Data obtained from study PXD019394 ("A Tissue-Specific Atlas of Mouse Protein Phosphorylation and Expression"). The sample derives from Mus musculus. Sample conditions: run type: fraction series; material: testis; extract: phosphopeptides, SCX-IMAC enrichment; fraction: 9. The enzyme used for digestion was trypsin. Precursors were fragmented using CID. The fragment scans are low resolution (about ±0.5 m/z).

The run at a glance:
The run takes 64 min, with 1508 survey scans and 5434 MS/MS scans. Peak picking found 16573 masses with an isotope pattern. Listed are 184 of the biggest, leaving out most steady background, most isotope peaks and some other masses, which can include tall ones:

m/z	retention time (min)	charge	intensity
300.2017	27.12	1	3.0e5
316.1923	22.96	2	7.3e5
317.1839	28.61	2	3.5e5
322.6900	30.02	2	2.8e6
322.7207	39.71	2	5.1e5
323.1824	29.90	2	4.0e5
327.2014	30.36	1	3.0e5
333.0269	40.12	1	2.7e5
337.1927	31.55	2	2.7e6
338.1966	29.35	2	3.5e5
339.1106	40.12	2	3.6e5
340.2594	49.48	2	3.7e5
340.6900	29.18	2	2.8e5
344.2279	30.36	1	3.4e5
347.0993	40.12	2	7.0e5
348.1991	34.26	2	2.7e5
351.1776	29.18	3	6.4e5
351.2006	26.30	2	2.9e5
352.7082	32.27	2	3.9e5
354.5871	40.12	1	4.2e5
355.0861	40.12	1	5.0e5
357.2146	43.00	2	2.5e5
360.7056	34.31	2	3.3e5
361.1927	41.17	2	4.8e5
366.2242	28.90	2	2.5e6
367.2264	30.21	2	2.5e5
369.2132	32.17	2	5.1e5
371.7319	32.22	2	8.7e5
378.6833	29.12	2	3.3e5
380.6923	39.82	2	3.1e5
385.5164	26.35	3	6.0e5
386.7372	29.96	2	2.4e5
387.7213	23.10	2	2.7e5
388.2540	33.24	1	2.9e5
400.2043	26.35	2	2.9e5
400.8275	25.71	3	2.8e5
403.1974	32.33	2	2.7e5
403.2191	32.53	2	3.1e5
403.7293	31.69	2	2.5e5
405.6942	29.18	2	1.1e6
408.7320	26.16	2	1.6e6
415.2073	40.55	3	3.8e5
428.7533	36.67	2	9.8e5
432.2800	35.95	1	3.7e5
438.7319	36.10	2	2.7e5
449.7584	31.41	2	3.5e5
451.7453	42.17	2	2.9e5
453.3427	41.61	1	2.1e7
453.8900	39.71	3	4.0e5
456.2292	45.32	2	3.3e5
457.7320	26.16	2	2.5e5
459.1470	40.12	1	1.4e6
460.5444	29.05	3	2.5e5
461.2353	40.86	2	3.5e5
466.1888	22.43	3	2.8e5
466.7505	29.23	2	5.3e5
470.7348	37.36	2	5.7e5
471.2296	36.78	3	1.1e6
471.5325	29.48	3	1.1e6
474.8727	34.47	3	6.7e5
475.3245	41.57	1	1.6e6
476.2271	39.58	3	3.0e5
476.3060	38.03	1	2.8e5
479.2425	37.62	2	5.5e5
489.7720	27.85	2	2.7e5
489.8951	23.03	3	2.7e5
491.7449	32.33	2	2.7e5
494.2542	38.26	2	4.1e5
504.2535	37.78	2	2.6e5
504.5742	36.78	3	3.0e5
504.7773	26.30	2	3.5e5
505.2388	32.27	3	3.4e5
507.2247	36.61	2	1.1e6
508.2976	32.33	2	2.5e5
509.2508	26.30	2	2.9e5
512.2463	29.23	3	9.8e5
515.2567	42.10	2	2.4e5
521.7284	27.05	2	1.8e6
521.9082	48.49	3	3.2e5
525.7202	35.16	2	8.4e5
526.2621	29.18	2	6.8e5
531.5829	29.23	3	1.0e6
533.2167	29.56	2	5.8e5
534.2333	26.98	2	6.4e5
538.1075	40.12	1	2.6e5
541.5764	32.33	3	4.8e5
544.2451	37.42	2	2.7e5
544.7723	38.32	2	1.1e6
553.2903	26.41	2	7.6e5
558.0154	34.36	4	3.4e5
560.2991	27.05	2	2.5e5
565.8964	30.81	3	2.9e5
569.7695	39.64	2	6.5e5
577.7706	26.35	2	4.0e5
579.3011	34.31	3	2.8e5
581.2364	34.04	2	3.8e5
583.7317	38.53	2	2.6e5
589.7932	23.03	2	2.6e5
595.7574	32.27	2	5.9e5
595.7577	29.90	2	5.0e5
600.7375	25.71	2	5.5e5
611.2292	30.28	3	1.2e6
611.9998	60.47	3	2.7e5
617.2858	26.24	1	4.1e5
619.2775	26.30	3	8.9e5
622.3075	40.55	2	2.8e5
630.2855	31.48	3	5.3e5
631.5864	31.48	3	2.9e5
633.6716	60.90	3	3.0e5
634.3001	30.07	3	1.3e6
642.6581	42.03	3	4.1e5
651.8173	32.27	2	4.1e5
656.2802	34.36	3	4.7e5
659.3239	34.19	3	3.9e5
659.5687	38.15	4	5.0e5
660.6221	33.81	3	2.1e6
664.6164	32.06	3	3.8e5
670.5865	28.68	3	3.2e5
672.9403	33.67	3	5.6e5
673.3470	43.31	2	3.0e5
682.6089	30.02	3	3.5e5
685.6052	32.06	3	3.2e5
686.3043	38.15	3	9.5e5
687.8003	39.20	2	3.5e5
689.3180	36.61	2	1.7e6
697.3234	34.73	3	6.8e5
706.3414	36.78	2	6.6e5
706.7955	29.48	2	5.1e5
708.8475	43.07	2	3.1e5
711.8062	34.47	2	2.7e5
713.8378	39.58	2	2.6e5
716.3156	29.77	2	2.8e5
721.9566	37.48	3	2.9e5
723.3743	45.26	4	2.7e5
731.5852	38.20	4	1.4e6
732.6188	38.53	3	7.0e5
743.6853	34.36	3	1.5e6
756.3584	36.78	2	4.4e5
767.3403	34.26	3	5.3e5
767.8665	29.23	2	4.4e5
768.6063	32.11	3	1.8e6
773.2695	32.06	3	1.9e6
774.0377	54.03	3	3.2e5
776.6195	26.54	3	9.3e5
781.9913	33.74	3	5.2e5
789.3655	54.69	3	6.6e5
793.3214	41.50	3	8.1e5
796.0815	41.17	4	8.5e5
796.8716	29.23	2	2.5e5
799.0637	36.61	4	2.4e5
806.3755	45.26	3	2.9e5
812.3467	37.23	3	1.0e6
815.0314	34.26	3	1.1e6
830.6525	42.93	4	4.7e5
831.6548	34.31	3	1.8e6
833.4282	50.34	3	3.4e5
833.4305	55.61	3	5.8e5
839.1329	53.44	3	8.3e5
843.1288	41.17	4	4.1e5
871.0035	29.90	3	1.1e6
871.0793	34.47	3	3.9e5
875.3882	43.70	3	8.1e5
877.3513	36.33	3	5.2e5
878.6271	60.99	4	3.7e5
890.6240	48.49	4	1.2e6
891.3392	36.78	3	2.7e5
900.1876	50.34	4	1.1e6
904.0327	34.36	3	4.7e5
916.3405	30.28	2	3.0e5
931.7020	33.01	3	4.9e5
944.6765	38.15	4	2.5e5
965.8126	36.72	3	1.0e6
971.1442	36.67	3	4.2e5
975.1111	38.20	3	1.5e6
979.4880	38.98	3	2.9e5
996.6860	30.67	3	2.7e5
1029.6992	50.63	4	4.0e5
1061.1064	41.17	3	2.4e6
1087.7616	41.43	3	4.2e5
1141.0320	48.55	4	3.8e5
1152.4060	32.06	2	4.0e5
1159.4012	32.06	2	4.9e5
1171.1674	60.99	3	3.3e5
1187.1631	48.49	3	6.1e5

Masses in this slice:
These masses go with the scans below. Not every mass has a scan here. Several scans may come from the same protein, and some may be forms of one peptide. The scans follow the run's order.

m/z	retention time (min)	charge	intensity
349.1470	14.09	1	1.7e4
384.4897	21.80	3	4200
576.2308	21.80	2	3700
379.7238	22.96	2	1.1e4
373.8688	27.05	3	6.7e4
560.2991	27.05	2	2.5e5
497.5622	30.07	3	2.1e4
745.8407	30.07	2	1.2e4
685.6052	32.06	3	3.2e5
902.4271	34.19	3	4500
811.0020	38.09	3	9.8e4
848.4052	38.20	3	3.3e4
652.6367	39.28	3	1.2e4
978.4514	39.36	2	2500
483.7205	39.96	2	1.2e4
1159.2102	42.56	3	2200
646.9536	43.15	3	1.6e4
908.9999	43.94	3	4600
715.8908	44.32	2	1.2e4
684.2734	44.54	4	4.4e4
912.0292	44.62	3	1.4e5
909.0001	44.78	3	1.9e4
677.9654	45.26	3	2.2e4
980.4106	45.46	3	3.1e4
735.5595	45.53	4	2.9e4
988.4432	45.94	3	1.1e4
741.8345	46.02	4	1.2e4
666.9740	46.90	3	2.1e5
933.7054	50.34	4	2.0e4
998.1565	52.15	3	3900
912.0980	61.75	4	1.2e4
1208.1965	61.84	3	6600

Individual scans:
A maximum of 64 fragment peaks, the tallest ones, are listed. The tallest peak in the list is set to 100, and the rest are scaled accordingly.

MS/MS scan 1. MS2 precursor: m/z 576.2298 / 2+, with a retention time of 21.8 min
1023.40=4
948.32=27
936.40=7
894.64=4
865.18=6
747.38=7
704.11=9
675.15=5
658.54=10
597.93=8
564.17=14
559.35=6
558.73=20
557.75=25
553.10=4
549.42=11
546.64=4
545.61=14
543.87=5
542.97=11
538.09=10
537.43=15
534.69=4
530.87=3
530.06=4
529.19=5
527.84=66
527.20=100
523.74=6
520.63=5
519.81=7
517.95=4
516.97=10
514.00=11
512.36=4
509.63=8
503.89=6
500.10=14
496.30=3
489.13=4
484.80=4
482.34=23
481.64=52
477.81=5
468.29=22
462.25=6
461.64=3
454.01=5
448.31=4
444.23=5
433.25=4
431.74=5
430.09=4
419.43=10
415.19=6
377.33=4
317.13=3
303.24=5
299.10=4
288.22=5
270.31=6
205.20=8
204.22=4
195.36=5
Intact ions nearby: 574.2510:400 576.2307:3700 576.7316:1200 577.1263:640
Peak labels: y2 204.22, b3 288.22, y3 303.24, y8-H3PO4++ 419.43, b4-H2O 430.09, b4 448.31, y8++ 468.29, b5-H3PO4 516.97, b5-H3PO4 isotope 517.95, precursor-H3PO4++ 527.20, y5 537.43, y6 704.11, b8 948.32
Interpretation: SEAC(cam)S(ph)PHVGK
Assignment confidence: confident, 99%
Other possibilities: none
Protein: ATR-interacting protein (Atrip, Q8BMG1)

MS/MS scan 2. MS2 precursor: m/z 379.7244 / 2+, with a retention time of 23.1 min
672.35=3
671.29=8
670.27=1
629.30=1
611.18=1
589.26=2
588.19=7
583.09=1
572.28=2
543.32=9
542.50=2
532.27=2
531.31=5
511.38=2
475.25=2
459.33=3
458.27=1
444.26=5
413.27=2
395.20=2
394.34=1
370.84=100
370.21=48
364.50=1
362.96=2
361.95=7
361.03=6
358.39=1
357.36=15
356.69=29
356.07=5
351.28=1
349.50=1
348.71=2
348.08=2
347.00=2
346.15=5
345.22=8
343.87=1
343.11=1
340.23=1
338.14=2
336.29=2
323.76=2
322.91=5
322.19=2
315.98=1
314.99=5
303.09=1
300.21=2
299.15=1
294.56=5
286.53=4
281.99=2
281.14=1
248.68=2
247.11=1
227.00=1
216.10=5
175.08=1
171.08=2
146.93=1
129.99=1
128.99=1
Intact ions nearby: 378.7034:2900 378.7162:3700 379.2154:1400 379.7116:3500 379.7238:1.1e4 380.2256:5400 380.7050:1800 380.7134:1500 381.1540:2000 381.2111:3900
Peak labels: none made
Interpretation: no reliable match

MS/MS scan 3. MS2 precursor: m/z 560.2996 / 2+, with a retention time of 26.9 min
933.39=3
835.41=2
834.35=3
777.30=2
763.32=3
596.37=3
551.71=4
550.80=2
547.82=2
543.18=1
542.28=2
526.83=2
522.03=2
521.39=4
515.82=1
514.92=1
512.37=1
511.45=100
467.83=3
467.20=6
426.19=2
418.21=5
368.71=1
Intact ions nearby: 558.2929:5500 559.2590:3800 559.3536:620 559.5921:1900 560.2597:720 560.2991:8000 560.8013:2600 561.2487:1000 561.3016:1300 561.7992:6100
Peak labels: b5-H3PO4 426.19, y8++ 467.20, precursor-H3PO4++ 511.45, y5 596.37, y6 763.32, b7 777.30, y7 834.35, y8 933.39
Interpretation: SVVAS(ph)PRPVK
Assignment confidence: confident, 99%
Other possibilities: none
Protein: Testicular spindle-associated protein SHCBP1L (Shcbp1l, Q3TTP0)

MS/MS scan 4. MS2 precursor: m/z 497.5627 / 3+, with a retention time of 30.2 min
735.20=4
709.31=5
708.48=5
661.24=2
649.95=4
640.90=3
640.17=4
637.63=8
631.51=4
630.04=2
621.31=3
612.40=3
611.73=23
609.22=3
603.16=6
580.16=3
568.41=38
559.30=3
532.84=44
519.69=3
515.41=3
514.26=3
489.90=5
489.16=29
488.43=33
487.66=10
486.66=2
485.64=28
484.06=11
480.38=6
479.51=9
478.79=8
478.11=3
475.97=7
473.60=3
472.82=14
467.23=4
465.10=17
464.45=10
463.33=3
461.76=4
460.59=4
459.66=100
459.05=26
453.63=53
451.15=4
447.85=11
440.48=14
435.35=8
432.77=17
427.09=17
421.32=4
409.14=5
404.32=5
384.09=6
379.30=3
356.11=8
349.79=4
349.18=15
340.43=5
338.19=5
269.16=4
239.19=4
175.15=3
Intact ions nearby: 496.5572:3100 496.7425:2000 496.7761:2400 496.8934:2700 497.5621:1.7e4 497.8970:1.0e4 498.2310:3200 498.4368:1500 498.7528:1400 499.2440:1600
Peak labels: y1 175.15, b4 269.16, b5-H2O 338.19, b5 356.11, b6 427.09, y7++ 432.77, y8-H3PO4++ 440.48, y13+++ 459.66, precursor-H3PO4+++ 465.10, y14+++ 478.79, y9-H3PO4++ 484.06, y8++ 489.16, b7 514.26, y9++ 532.84, y10++ 568.41, y11++ 611.73
Interpretation: GGPGSASLS(ph)PPRGDR
Assignment confidence: confident, 99%
Other possibilities: none
Protein: RNA-binding region-containing protein 3 (Rnpc3, Q3UZ01)

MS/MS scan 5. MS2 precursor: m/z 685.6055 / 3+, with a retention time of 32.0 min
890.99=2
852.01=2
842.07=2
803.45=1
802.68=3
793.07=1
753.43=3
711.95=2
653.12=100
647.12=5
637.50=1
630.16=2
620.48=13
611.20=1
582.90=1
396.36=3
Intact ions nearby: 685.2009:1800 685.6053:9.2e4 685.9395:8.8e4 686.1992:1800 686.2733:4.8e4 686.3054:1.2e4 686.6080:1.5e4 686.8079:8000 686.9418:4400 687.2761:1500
Peak labels: y6++ 396.36, y10++ 647.12, precursor-H3PO4+++ 653.12, b14-H3PO4++ 842.07, y13++ 852.01
Interpretation: S(ph)GKVT(ph)EEEEDMKQEQK
Assignment confidence: probable, 90%
Other possibilities: none
Protein: HIRA-interacting protein 3 (Hirip3, Q8BLH7)

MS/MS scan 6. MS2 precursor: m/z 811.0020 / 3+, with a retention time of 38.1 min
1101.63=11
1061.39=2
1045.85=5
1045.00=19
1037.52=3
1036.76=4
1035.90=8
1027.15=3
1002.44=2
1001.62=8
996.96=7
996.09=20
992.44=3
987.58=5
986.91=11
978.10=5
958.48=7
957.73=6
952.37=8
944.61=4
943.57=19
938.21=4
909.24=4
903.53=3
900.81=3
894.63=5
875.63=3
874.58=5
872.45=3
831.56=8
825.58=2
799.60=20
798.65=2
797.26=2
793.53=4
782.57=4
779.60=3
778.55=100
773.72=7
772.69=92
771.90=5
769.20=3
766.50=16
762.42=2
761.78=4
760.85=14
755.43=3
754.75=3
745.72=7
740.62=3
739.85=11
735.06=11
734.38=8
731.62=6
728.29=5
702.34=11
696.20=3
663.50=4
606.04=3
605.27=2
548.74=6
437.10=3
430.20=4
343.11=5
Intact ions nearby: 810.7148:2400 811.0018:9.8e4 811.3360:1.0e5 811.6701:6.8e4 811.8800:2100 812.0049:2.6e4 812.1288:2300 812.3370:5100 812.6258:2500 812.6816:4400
Peak labels: b3 343.11, b4 430.20, y11++ 605.27, y6 728.29, y20+++ 735.06, y14++ 762.42, precursor-H3PO4+++ 778.55, y16-H3PO4++ 825.58, y8 872.45, y16++ 874.58, y18-H3PO4++ 952.37, b19-H2O++ 986.91, b19++ or y19-H3PO4++ 996.09, y18++ 1001.62, y19-H2O++ 1035.90, y19++ 1045.00, y20++ 1101.63
Interpretation: NDLSSS(ph)S(ph)GSLNLSHGSSSLEHR
Assignment confidence: possible, 60%
Other possibilities: NDLSSS(ph)SGS(ph)LNLSHGSSSLEHR [unlikely, 15%]; NDLSS(ph)SS(ph)GSLNLSHGSSSLEHR [unlikely, 10%]; another sequence or form [unlikely, 15%]
Protein: Rho guanine nucleotide exchange factor 10 (Arhgef10, Q8C033)

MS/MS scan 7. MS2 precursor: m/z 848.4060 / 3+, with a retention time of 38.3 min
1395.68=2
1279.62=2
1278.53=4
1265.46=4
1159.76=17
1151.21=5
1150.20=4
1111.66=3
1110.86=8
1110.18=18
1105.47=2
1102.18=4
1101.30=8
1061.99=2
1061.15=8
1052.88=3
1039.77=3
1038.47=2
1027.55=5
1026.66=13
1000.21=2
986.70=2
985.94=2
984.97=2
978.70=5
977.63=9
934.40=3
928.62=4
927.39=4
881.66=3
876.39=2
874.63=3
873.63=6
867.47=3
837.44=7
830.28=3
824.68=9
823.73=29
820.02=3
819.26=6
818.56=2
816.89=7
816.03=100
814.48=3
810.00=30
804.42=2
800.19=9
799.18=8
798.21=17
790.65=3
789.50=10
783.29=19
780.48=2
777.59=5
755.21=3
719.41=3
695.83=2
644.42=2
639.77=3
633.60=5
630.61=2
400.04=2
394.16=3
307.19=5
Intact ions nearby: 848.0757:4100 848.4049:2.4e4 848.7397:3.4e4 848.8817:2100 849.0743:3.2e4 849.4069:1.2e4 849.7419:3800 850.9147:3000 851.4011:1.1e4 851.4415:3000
Peak labels: b3-H2O 307.19, y11++ 633.60, b13-H3PO4++ 695.83, b7-H3PO4 755.21, y7-H2O 780.48, precursor-H3PO4+++ 816.03, y8 927.39, y18-H3PO4++ 977.63, y18++ 1026.66, y19-H3PO4++ 1061.15, y19++ 1110.18, b21-H3PO4++ 1150.20, y20++ 1159.76, b11 1278.53, b11 isotope 1279.62
Interpretation: KPVS(ph)PPS(ph)PKAEPIQEPPTC(cam)VPK
Assignment confidence: confident, 99%
Other possibilities: none
Protein: FH1/FH2 domain-containing protein 1 (Fhod1, Q6P9Q4)

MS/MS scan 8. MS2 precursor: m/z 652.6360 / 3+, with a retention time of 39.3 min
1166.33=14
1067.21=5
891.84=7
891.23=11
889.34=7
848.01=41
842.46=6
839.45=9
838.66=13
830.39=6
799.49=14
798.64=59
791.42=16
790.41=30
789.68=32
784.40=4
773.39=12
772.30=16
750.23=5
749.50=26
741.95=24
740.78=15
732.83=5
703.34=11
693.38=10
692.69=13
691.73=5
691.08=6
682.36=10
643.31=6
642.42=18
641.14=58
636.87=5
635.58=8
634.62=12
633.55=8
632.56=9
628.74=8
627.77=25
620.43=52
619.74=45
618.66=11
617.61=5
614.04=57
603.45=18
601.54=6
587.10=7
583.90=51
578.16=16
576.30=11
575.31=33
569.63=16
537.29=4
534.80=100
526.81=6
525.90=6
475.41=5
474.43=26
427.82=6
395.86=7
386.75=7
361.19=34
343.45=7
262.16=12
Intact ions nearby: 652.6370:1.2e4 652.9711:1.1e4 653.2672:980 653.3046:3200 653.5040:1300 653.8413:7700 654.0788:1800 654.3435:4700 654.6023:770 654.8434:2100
Peak labels: y2 262.16, y3 361.19, y7++ 395.86, b7-H3PO4++ 427.82, y5 575.31, y5 isotope 576.30, b10-H3PO4++ 578.16, b9++ 583.90, precursor-H3PO4+++ 620.43, b11-H3PO4++ 642.42, b11-H2O++ 682.36, b11++ 691.73, b12-H3PO4++ 692.69, y6 703.34, b12-H2O++ 732.83, b12++ 741.95, b13-H3PO4++ 749.50, y7 790.41, y7 isotope 791.42, b13++ 798.64, b15-H3PO4++ 842.46, b14++ 848.01, b15++ 891.23, b9 1166.33
Interpretation: GRWES(ph)QQDVSQTLVSR
Assignment confidence: confident, 99%
Other possibilities: none
Protein: Kinesin family member 13B (Kif13b, A0A286YCV9)

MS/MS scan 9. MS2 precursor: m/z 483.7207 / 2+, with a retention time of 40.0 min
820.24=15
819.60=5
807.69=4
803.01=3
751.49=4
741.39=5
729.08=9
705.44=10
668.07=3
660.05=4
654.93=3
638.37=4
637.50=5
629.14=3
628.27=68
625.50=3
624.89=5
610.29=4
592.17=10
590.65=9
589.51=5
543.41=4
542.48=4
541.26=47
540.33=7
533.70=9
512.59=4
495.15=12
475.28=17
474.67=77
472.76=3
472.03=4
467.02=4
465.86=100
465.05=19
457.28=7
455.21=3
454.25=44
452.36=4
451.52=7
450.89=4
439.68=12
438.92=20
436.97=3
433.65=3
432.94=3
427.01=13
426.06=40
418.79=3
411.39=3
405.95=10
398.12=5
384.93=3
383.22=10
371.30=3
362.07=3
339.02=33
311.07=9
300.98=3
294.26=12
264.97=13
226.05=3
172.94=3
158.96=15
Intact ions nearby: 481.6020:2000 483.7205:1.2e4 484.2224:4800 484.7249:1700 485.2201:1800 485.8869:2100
Peak labels: b2 226.05, y2 294.26, a3 311.07, b3 339.02, b4 426.06, b4 isotope 427.01, y3 454.25, y3 isotope 455.21, precursor-H2O++ 474.67, b5-H2O 495.15, y4 541.26, y5-H2O 610.29, y5 628.27, y5 isotope 629.14, y6 741.39, b7 820.24
Interpretation: (pyro)-QNLSSC(cam)FK
Assignment confidence: confident, 99%
Other possibilities: none
Protein: Testicular spindle-associated protein SHCBP1L (Shcbp1l, Q3TTP0)

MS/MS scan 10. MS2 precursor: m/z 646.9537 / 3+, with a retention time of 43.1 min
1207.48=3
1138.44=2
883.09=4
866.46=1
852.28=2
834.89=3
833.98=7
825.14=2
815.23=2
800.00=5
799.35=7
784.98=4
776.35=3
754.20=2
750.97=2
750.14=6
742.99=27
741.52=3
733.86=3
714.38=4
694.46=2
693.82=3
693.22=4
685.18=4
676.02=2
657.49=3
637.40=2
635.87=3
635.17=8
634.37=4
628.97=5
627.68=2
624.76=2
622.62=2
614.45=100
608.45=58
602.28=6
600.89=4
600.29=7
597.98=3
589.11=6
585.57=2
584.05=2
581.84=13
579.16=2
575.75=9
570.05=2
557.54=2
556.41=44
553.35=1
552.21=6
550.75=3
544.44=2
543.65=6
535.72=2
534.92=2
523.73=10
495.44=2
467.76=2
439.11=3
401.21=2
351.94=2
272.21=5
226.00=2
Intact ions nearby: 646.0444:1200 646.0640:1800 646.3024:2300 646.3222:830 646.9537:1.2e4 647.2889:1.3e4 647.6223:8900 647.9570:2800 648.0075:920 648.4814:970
Peak labels: y2 272.21, y8++ 543.65, b15-H3PO4+++ or y14-H2O+++ 556.41, b10++ 570.05, y9++ 600.29, precursor-H3PO4+++ 614.45, y5 634.37, y12-H3PO4++ 693.82, y11++ 714.38, y12++ 742.99, y13++ 799.35, b15++ 883.09, b11-H3PO4 1207.48
Interpretation: S(ph)SSLGDLLRES(ph)PQHPR
Assignment confidence: possible, 40%
Other possibilities: SSS(ph)LGDLLRES(ph)PQHPR [possible, 40%]; SS(ph)SLGDLLRES(ph)PQHPR [unlikely, 20%]
Protein: Pleckstrin homology domain-containing family O member 2 (Plekho2, Q8K124)

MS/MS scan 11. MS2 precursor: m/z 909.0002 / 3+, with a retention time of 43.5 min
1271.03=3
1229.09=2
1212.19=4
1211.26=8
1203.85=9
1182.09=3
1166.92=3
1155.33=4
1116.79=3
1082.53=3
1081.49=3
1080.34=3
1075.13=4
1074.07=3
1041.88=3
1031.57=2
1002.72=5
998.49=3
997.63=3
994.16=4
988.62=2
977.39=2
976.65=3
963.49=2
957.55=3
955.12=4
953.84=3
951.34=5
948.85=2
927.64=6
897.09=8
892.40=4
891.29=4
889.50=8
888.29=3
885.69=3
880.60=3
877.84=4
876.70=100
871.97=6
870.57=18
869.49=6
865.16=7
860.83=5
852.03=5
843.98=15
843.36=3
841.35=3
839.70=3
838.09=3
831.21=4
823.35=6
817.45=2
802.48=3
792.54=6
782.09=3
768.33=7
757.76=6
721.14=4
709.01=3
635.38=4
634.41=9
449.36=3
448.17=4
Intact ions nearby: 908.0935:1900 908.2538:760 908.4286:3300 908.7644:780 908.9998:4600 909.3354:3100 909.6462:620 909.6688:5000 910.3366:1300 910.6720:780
Peak labels: y4 448.17, y6 634.41, y6 isotope 635.38, y7 721.14, y14++ 757.76, b14-H3PO4++ 817.45, b15-H3PO4++ 860.83, precursor-H3PO4+++ 876.70, b8 951.34, b17-H3PO4++ 953.84, b9 1080.34, b21++ 1203.85
Interpretation: IHDLEDDLEMS(ph)S(ph)DASDASGEEGSR
Assignment confidence: likely, 80%
Other possibilities: IHDLEDDLEMSS(ph)DAS(ph)DASGEEGSR [unlikely, 10%]; IHDLEDDLEMS(ph)SDAS(ph)DASGEEGSR [unlikely, 10%]
Protein: General transcription factor IIF subunit 1 (Gtf2f1, Q3THK3)

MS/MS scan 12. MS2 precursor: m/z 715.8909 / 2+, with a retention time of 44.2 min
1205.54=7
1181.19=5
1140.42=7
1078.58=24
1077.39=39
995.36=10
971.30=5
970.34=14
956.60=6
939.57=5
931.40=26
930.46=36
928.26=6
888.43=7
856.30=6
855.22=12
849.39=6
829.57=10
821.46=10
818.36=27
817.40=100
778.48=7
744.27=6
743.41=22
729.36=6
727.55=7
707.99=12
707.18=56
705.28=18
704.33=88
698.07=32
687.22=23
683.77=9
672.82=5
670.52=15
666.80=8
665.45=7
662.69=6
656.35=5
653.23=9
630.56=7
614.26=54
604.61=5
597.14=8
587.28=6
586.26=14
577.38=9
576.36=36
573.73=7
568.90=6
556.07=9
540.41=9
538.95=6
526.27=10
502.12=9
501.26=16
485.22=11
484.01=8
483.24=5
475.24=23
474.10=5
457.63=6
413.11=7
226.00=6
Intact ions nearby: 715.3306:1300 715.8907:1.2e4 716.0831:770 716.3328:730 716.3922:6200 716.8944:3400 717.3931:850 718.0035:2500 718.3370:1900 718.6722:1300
Peak labels: b3 226.00, y5 475.24, b5-H2O 483.24, b5 501.26, y6 576.36, y6 isotope 577.38, a6 586.26, b6-NH3 597.14, b6 614.26, y7-NH3 687.22, y7 704.33, y7 isotope 705.28, precursor-H2O++ 707.18, y8 817.40, y8 isotope 818.36, y9 930.46, y9 isotope 931.40, b9-NH3 939.57, b9 956.60, y10 1077.39, y10 isotope 1078.58, y11 1205.54
Interpretation: PGAQFLIQTGSVGR
Assignment confidence: confident, 99%
Other possibilities: none
Protein: SUMO-activating enzyme subunit 1 (Sae1, Q9R1T2)

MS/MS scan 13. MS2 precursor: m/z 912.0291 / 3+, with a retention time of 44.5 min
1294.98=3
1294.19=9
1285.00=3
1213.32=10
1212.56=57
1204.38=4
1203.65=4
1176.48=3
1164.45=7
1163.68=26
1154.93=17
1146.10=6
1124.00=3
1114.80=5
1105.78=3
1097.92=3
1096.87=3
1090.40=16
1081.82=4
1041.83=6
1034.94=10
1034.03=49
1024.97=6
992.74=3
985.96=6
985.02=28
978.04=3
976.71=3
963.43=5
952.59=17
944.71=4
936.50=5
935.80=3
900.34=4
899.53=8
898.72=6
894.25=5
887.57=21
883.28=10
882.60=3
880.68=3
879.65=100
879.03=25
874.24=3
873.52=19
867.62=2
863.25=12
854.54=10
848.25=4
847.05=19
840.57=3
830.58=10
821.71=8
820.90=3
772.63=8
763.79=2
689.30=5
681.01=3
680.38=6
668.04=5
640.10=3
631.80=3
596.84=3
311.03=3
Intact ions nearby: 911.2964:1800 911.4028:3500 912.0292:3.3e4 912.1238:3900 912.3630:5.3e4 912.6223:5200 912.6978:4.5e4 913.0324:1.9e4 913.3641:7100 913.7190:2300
Peak labels: b2 311.03, y10++ 596.84, y11++ 680.38, y13-H3PO4++ 772.63, y20+++ 863.25, y14++ 879.03, precursor-H3PO4+++ 879.65, y15++ 952.59, y16-H3PO4++ 985.02, y16++ 1034.03, y17++ 1090.40, y18++ 1154.93, y19-H3PO4++ 1163.68, y19++ 1212.56, y20++ 1294.19
Interpretation: FYDEIYFDS(ph)DS(ph)EDEDKTVTKK
Assignment confidence: unlikely, 35%
Other possibilities: FYDEIYFDS(ph)DSEDEDKTVT(ph)KK [unlikely, 30%]; FYDEIYFDS(ph)DSEDEDKT(ph)VTKK [unlikely, 30%]
Protein: E2F-associated phosphoprotein (Eapp, Q5BU09)

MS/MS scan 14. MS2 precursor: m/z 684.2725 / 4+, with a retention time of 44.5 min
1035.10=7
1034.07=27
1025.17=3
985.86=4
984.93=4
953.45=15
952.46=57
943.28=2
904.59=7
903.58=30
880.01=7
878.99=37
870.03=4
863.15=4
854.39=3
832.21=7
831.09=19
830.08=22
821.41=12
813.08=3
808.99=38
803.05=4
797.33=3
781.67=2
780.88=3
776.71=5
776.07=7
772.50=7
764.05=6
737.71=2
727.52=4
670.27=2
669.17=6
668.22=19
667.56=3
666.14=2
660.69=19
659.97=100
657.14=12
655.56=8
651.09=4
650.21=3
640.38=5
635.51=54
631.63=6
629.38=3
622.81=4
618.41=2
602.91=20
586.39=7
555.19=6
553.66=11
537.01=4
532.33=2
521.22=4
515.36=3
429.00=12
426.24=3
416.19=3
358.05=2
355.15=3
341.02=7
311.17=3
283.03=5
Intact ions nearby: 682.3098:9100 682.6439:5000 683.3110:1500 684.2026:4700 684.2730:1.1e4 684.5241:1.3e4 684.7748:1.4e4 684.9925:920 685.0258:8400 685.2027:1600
Peak labels: b2 311.17, b3 426.24, b4 555.19, y15-H3PO4+++ 602.91, y15+++ 635.51, y16-H3PO4+++ 657.14, precursor-H3PO4++++ 659.97, b5 668.22, b5 isotope 669.17, y19+++ 808.99, y13++ 821.41, y14-H3PO4++ 830.08, y14++ 878.99, y15-H3PO4++ 903.58, y15++ 952.46, y16-H3PO4++ 984.93, y16++ 1034.07
Interpretation: FYDEIYFDS(ph)DS(ph)EDEDKTVTKK
Assignment confidence: likely, 70%
Other possibilities: FYDEIYFDS(ph)DSEDEDKT(ph)VTKK [unlikely, 15%]; FYDEIYFDSDS(ph)EDEDKT(ph)VTKK [unlikely, 5%]
Protein: E2F-associated phosphoprotein (Eapp, Q5BU09)

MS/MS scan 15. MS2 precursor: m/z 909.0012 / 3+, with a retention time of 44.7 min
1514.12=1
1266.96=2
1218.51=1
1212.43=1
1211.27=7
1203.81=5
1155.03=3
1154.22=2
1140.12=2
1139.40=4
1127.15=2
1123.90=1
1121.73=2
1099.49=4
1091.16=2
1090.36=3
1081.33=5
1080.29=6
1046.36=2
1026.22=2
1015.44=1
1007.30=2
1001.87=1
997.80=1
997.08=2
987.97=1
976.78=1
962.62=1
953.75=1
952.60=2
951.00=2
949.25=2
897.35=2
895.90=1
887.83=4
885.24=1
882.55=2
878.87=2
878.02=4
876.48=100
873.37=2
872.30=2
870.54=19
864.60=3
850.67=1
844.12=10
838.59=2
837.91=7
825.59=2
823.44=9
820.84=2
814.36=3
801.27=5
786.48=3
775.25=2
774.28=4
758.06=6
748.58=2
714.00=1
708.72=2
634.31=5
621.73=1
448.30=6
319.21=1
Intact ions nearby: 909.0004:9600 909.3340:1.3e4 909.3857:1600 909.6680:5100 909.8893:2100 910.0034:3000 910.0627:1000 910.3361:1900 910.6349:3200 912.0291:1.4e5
Peak labels: y4 448.30, y6 634.31, b14++ 786.48, y7 801.27, y15-H2O++ 814.36, b15-H3PO4++ 820.84, y15++ 823.44, precursor-H3PO4+++ 876.48, y16++ 887.83, b19-H3PO4++ 1026.22, b9 1080.29, b9 isotope 1081.33, b20-H3PO4++ 1090.36, b20++ 1139.40, y10 1154.22, b21-H3PO4++ 1155.03, b21++ 1203.81, b10 1211.27, b10 isotope 1212.43, b23-H2O++ 1266.96
Interpretation: IHDLEDDLEMSSDAS(ph)DAS(ph)GEEGSR
Assignment confidence: likely, 70%
Other possibilities: IHDLEDDLEMSS(ph)DASDAS(ph)GEEGSR [unlikely, 20%]; IHDLEDDLEMS(ph)SDASDAS(ph)GEEGSR [unlikely, 10%]
Protein: General transcription factor IIF subunit 1 (Gtf2f1, Q3THK3)

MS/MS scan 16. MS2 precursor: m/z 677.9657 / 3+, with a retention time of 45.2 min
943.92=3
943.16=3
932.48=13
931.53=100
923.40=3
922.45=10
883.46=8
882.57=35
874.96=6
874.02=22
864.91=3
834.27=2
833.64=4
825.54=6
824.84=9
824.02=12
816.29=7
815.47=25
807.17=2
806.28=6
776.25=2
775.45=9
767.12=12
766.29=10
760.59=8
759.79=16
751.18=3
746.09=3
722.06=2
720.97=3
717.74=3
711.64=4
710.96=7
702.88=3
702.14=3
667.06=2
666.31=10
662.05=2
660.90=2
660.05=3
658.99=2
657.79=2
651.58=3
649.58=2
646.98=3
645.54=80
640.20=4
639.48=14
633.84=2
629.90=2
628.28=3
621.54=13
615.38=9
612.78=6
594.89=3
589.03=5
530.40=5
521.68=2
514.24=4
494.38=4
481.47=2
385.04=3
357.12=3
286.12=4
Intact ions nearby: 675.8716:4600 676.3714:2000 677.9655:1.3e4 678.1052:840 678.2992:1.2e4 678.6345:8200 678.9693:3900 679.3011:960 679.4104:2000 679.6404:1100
Peak labels: b3 286.12, y4 494.38, b5 514.24, y8++ 530.40, y9++ 594.89, y14+++ 621.54, precursor-H3PO4+++ 645.54, y11-H3PO4++ 710.96, b12-H3PO4++ 720.97, y11++ 759.79, y12-H3PO4++ 775.45, y12-H2O++ 815.47, y13++ 874.02, y14-H3PO4++ 882.57, y14-H2O++ 922.45, y14++ 931.53
Interpretation: GLDVES(ph)YES(ph)LERPLHK
Assignment confidence: likely, 65%
Other possibilities: GLDVESY(ph)ES(ph)LERPLHK [unlikely, 35%]
Protein: Inactive tyrosine-protein kinase PEAK1 (Peak1, Q69Z38)

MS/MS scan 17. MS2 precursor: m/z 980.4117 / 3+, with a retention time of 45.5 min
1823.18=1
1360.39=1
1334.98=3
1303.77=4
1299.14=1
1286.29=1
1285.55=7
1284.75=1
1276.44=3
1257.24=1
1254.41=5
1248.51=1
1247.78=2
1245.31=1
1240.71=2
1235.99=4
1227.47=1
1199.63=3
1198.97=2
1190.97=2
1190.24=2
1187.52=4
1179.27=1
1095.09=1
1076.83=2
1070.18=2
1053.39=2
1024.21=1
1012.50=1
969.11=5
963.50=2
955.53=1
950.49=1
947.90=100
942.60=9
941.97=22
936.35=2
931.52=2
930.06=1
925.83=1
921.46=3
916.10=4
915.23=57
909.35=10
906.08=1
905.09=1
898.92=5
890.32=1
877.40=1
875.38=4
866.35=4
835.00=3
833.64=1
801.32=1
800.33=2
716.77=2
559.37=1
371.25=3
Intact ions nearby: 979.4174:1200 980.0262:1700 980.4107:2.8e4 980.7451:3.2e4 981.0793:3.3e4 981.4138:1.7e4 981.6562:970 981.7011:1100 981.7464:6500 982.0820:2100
Peak labels: y3 371.25, y13++ 800.33, y14-H3PO4++ 835.00, y7 875.38, y22+++ 898.92, y23+++ 942.60, precursor-H3PO4+++ 947.90, y16-H3PO4++ 963.50, y17++ 1070.18, y19++ 1190.97, b21-H3PO4++ 1235.99, b22-H3PO4++ 1285.55, b22++ 1334.98
Interpretation: NMAQDLQDKES(ph)S(ph)GEEEIFNKDVPR
Assignment confidence: confident, 99%
Other possibilities: none
Protein: Leucine rich repeat containing 37A (Lrrc37a, B1AWG4)

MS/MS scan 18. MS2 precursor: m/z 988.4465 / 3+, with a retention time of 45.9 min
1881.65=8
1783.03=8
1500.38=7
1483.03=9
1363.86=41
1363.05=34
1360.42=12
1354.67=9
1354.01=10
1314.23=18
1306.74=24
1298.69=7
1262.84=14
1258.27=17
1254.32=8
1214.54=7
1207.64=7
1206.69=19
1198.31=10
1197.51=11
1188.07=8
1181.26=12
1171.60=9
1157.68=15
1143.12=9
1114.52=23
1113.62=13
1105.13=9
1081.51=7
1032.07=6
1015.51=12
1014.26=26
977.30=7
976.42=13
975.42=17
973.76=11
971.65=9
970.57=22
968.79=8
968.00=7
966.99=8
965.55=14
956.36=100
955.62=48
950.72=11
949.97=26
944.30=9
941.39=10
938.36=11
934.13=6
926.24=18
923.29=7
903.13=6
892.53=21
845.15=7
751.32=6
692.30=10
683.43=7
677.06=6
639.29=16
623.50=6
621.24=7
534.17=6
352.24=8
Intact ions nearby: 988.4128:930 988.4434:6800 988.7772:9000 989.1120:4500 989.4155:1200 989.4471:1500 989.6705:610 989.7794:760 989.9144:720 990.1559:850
Peak labels: b3 352.24, b5-H2O 534.17, y5-H2O 621.24, y5 639.29, y12-H3PO4++ 692.30, y14-H2O++ 845.15, b18-H3PO4++ 926.24, y16++ 941.39, y17-H3PO4++ 949.97, precursor-H3PO4+++ 955.62, b18++ 975.42, y8 1014.26, y21-H3PO4++ 1157.68, y9 1181.26, y21-H2O++ 1197.51, y21++ 1206.69, y22-H3PO4++ 1214.54, y22++ 1262.84, y23++ 1306.74, y24-H3PO4++ 1314.23, y24-H2O++ 1354.01, b25-H3PO4++ 1360.42, y24++ 1363.05, y16 1881.65
Interpretation: THLSLATNEDSSLLGKDS(ph)PPT(ph)PTMYK
Assignment confidence: probable, 90%
Other possibilities: none
Protein: Palmitoyltransferase ZDHHC5 (Zdhhc5, Q8VDZ4)

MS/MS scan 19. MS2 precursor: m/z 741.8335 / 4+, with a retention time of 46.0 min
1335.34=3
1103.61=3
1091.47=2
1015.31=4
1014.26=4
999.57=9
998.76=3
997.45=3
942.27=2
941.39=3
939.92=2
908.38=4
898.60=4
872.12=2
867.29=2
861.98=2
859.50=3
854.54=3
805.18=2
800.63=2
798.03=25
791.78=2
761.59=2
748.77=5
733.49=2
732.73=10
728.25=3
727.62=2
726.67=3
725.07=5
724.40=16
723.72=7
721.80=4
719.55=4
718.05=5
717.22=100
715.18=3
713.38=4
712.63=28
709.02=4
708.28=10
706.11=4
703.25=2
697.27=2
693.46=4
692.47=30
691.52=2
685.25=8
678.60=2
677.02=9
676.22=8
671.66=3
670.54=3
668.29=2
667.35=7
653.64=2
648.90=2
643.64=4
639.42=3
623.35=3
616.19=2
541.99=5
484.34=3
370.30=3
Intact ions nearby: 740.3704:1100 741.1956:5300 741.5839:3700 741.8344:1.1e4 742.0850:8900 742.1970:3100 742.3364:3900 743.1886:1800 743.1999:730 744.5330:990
Peak labels: b6 623.35, b13++ 685.25, y12-H3PO4++ 692.47, y11++ 712.63, precursor-H3PO4++++ 717.22, b7 724.40, b14-H2O++ 732.73, y13-H3PO4++ 748.77, y13++ 798.03, y16++ 941.39, y17++ 998.76
Interpretation: THLSLATNEDSSLLGKDS(ph)PPT(ph)PTMYK picked at isotope +1
Assignment confidence: possible, 50%
Other possibilities: THLSLATNEDS(ph)SLLGKDS(ph)PPTPTMYK picked at isotope +1 [unlikely, 10%]; THLSLATNEDSSLLGKDS(ph)PPTPT(ph)MYK picked at isotope +1 [unlikely, 10%]; THLSLATNEDSS(ph)LLGKDS(ph)PPTPTMYK picked at isotope +1 [unlikely, 5%]; another sequence or form [unlikely, 25%]
Protein: Palmitoyltransferase ZDHHC5 (Zdhhc5, Q8VDZ4), if the peptide is right

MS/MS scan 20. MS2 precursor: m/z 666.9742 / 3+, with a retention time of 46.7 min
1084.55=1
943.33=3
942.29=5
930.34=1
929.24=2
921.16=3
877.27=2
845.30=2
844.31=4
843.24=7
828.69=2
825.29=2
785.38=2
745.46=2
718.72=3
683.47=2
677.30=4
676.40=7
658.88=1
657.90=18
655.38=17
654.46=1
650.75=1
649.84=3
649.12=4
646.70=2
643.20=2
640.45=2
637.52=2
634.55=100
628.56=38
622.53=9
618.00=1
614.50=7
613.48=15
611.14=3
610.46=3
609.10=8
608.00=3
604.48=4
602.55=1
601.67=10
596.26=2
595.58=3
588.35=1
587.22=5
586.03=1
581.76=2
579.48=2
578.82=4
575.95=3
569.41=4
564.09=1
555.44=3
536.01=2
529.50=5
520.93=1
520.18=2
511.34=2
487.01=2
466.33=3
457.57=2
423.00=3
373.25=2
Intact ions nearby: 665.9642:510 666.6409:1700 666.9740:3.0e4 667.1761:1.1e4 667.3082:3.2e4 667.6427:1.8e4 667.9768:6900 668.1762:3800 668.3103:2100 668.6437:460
Peak labels: y4 466.33, b11++ 578.82, b7-H3PO4 587.22, b7-H3PO4 isotope 588.35, b12-H3PO4++ 613.48, precursor-H3PO4+++ 634.55, y11++ 657.90, y6 676.40, y6 isotope 677.30, y7 843.24, y15++ 877.27, y8 942.29, y8 isotope 943.33
Interpretation: ASSGKSS(ph)PFKVS(ph)PLSFGR
Assignment confidence: possible, 45%
Other possibilities: ASSGKS(ph)SPFKVS(ph)PLSFGR [unlikely, 25%]; ASS(ph)GKSSPFKVS(ph)PLSFGR [unlikely, 20%]; AS(ph)SGKSSPFKVS(ph)PLSFGR [unlikely, 10%]
Protein: Caveolae-associated protein 2 (Cavin2, Q63918)

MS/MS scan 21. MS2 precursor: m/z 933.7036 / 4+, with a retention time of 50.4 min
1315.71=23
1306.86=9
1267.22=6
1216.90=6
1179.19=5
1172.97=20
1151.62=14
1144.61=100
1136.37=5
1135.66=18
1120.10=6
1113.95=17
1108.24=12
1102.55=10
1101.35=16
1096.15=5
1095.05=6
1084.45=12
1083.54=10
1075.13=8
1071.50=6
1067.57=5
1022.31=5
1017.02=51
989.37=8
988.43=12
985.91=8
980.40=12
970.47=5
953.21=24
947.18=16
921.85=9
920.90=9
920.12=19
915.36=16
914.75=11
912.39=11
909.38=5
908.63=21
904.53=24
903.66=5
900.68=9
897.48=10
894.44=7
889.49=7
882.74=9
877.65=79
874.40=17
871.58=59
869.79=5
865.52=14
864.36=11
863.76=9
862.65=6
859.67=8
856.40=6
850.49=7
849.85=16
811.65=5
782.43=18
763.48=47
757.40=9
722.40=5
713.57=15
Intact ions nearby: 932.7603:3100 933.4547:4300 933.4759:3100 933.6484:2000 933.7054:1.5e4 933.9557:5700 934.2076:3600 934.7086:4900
Peak labels: b7-H2O or y21-H2O+++ 757.40, y21+++ 763.48, b17++ 849.85, b8-H2O 856.40, b8 874.40, y25+++ 877.65, b18-H2O++ 889.49, b9-H2O 970.47, b9 988.43, b9 isotope 989.37, y18++ 1017.02, y19++ 1067.57, b10-H2O 1083.54, b10-NH3 1084.45, y21++ 1144.61, y22++ 1172.97, y25++ 1315.71
Interpretation: LFLGDQTVNLPTSGPGTPDSIEGVSQHLS(ph)PESSRK picked at isotope +1
Assignment confidence: possible, 40%
Other possibilities: LFLGDQTVNLPTSGPGTPDS(ph)IEGVSQHLSPESSRK picked at isotope +1 [unlikely, 15%]; LFLGDQTVNLPTSGPGTPDSIEGVS(ph)QHLSPESSRK picked at isotope +1 [unlikely, 15%]; LFLGDQTVNLPTSGPGTPDSIEGVSQHLSPESS(ph)RK picked at isotope +1 [unlikely, 10%]; another sequence or form [unlikely, 20%]
Protein: Bridge-like lipid transfer protein family member 1 (Bltp1, A2AAE1), if the peptide is right

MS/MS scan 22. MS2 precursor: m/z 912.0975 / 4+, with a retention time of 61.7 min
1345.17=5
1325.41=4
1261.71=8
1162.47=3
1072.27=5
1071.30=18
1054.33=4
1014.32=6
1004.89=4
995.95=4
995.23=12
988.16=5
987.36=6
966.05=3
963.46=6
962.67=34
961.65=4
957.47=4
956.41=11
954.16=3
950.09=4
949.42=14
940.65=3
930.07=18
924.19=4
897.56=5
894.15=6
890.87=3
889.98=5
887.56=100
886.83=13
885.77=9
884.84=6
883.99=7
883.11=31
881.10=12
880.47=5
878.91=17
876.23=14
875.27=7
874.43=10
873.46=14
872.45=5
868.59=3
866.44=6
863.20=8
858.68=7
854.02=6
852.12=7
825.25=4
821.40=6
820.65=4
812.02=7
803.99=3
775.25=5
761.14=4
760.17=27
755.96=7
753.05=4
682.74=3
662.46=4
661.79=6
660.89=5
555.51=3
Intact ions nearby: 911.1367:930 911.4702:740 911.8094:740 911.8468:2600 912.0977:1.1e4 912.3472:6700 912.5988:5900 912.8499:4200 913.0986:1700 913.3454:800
Peak labels: none made
Interpretation: none found

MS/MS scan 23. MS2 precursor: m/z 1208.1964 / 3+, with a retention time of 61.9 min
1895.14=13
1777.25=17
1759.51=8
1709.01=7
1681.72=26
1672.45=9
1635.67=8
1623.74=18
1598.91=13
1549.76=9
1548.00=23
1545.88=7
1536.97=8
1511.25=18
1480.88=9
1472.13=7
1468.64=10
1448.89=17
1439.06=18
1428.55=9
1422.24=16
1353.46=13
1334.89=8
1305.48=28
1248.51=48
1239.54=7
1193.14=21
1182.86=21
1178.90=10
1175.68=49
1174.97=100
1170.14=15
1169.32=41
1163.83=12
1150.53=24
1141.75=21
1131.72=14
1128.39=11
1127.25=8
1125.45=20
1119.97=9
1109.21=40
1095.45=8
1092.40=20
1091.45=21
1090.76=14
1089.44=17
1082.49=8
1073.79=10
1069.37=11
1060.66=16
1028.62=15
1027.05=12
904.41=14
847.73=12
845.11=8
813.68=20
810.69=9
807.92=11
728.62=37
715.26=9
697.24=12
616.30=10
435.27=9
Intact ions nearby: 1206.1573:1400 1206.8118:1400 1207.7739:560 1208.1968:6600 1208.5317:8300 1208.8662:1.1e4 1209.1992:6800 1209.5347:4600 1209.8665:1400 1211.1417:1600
Peak labels: y5-NH3 616.30, y14-H3PO4++ 807.92, y17++ 1028.62, y9 1089.44, y19++ 1150.53, precursor-H3PO4+++ 1175.68, y21-H2O++ 1239.54, y21++ 1248.51, y22++ or b12-H2O 1305.48, b25++ 1439.06, b27-H3PO4++ or y26-NH3++ 1511.25, y27++ 1548.00, b14-H2O 1549.76, b29++ 1681.72
Interpretation: EPWDGKDGELPVEDDIDLS(ph)DVELDDLEKDEL
Assignment confidence: probable, 90%
Other possibilities: none
Protein: Protein disulfide-isomerase A6 (Pdia6, Q922R8)

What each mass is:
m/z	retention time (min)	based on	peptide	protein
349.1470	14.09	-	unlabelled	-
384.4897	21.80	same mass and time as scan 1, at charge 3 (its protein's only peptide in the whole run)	SEAC(cam)S(ph)PHVGK	Atrip (rests on one peptide)
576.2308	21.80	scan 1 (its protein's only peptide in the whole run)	SEAC(cam)S(ph)PHVGK	Atrip (rests on one peptide)
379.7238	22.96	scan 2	unlabelled	-
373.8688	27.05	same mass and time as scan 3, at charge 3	SVVAS(ph)PRPVK	Shcbp1l
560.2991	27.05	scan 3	SVVAS(ph)PRPVK	Shcbp1l
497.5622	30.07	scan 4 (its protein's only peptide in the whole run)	GGPGSASLS(ph)PPRGDR	Rnpc3 (rests on one peptide)
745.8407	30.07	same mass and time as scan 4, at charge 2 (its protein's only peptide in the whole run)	GGPGSASLS(ph)PPRGDR	Rnpc3 (rests on one peptide)
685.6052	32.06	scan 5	S(ph)GKVT(ph)EEEEDMKQEQK	Hirip3
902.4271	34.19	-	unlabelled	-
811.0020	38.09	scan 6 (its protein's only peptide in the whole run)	NDLSSS(ph)S(ph)GSLNLSHGSSSLEHR (site uncertain)	Arhgef10 (rests on one peptide)
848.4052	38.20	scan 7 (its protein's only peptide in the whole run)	KPVS(ph)PPS(ph)PKAEPIQEPPTC(cam)VPK	Fhod1 (rests on one peptide)
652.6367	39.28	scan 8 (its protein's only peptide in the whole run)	GRWES(ph)QQDVSQTLVSR	Kif13b (rests on one peptide)
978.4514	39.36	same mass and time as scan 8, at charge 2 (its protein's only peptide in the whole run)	GRWES(ph)QQDVSQTLVSR	Kif13b (rests on one peptide)
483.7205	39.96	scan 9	(pyro)-QNLSSC(cam)FK	Shcbp1l
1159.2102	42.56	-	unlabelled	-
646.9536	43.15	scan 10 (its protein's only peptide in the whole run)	S(ph)SSLGDLLRES(ph)PQHPR (site uncertain)	Plekho2 (rests on one peptide)
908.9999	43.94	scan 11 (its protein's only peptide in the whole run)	IHDLEDDLEMS(ph)S(ph)DASDASGEEGSR (site uncertain)	Gtf2f1 (rests on one peptide)
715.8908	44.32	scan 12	PGAQFLIQTGSVGR	Sae1
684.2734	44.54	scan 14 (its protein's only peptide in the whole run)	FYDEIYFDS(ph)DS(ph)EDEDKTVTKK (site uncertain)	Eapp (rests on one peptide)
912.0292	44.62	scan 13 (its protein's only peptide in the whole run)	FYDEIYFDS(ph)DS(ph)EDEDKTVTKK (site uncertain)	Eapp (rests on one peptide)
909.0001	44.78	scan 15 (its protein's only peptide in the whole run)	IHDLEDDLEMSSDAS(ph)DAS(ph)GEEGSR (site uncertain)	Gtf2f1 (rests on one peptide)
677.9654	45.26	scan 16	GLDVES(ph)YES(ph)LERPLHK (site uncertain)	Peak1
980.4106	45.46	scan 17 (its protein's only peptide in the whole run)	NMAQDLQDKES(ph)S(ph)GEEEIFNKDVPR	Lrrc37a (rests on one peptide)
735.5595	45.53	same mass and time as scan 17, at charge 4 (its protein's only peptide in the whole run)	NMAQDLQDKES(ph)S(ph)GEEEIFNKDVPR	Lrrc37a (rests on one peptide)
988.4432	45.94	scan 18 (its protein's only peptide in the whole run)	THLSLATNEDSSLLGKDS(ph)PPT(ph)PTMYK	Zdhhc5 (rests on one peptide)
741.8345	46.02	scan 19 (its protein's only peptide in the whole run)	THLSLATNEDSSLLGKDS(ph)PPT(ph)PTMYK picked at isotope +1 (only a guess)	Zdhhc5, if the peptide is right (rests on one peptide)
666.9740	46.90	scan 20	ASSGKSS(ph)PFKVS(ph)PLSFGR (site uncertain)	Cavin2
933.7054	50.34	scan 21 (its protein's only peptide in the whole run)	LFLGDQTVNLPTSGPGTPDSIEGVSQHLS(ph)PESSRK picked at isotope +1 (only a guess)	Bltp1, if the peptide is right (rests on one peptide)
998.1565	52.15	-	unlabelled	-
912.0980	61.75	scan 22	unlabelled	-
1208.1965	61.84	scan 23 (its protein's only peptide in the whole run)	EPWDGKDGELPVEDDIDLS(ph)DVELDDLEKDEL	Pdia6 (rests on one peptide)

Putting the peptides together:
- Scans 3 and 9: 2 peptides of Testicular spindle-associated protein SHCBP1L (Shcbp1l, Q3TTP0). These scans cover residues 46-55 and 178-185 of its 639 residues.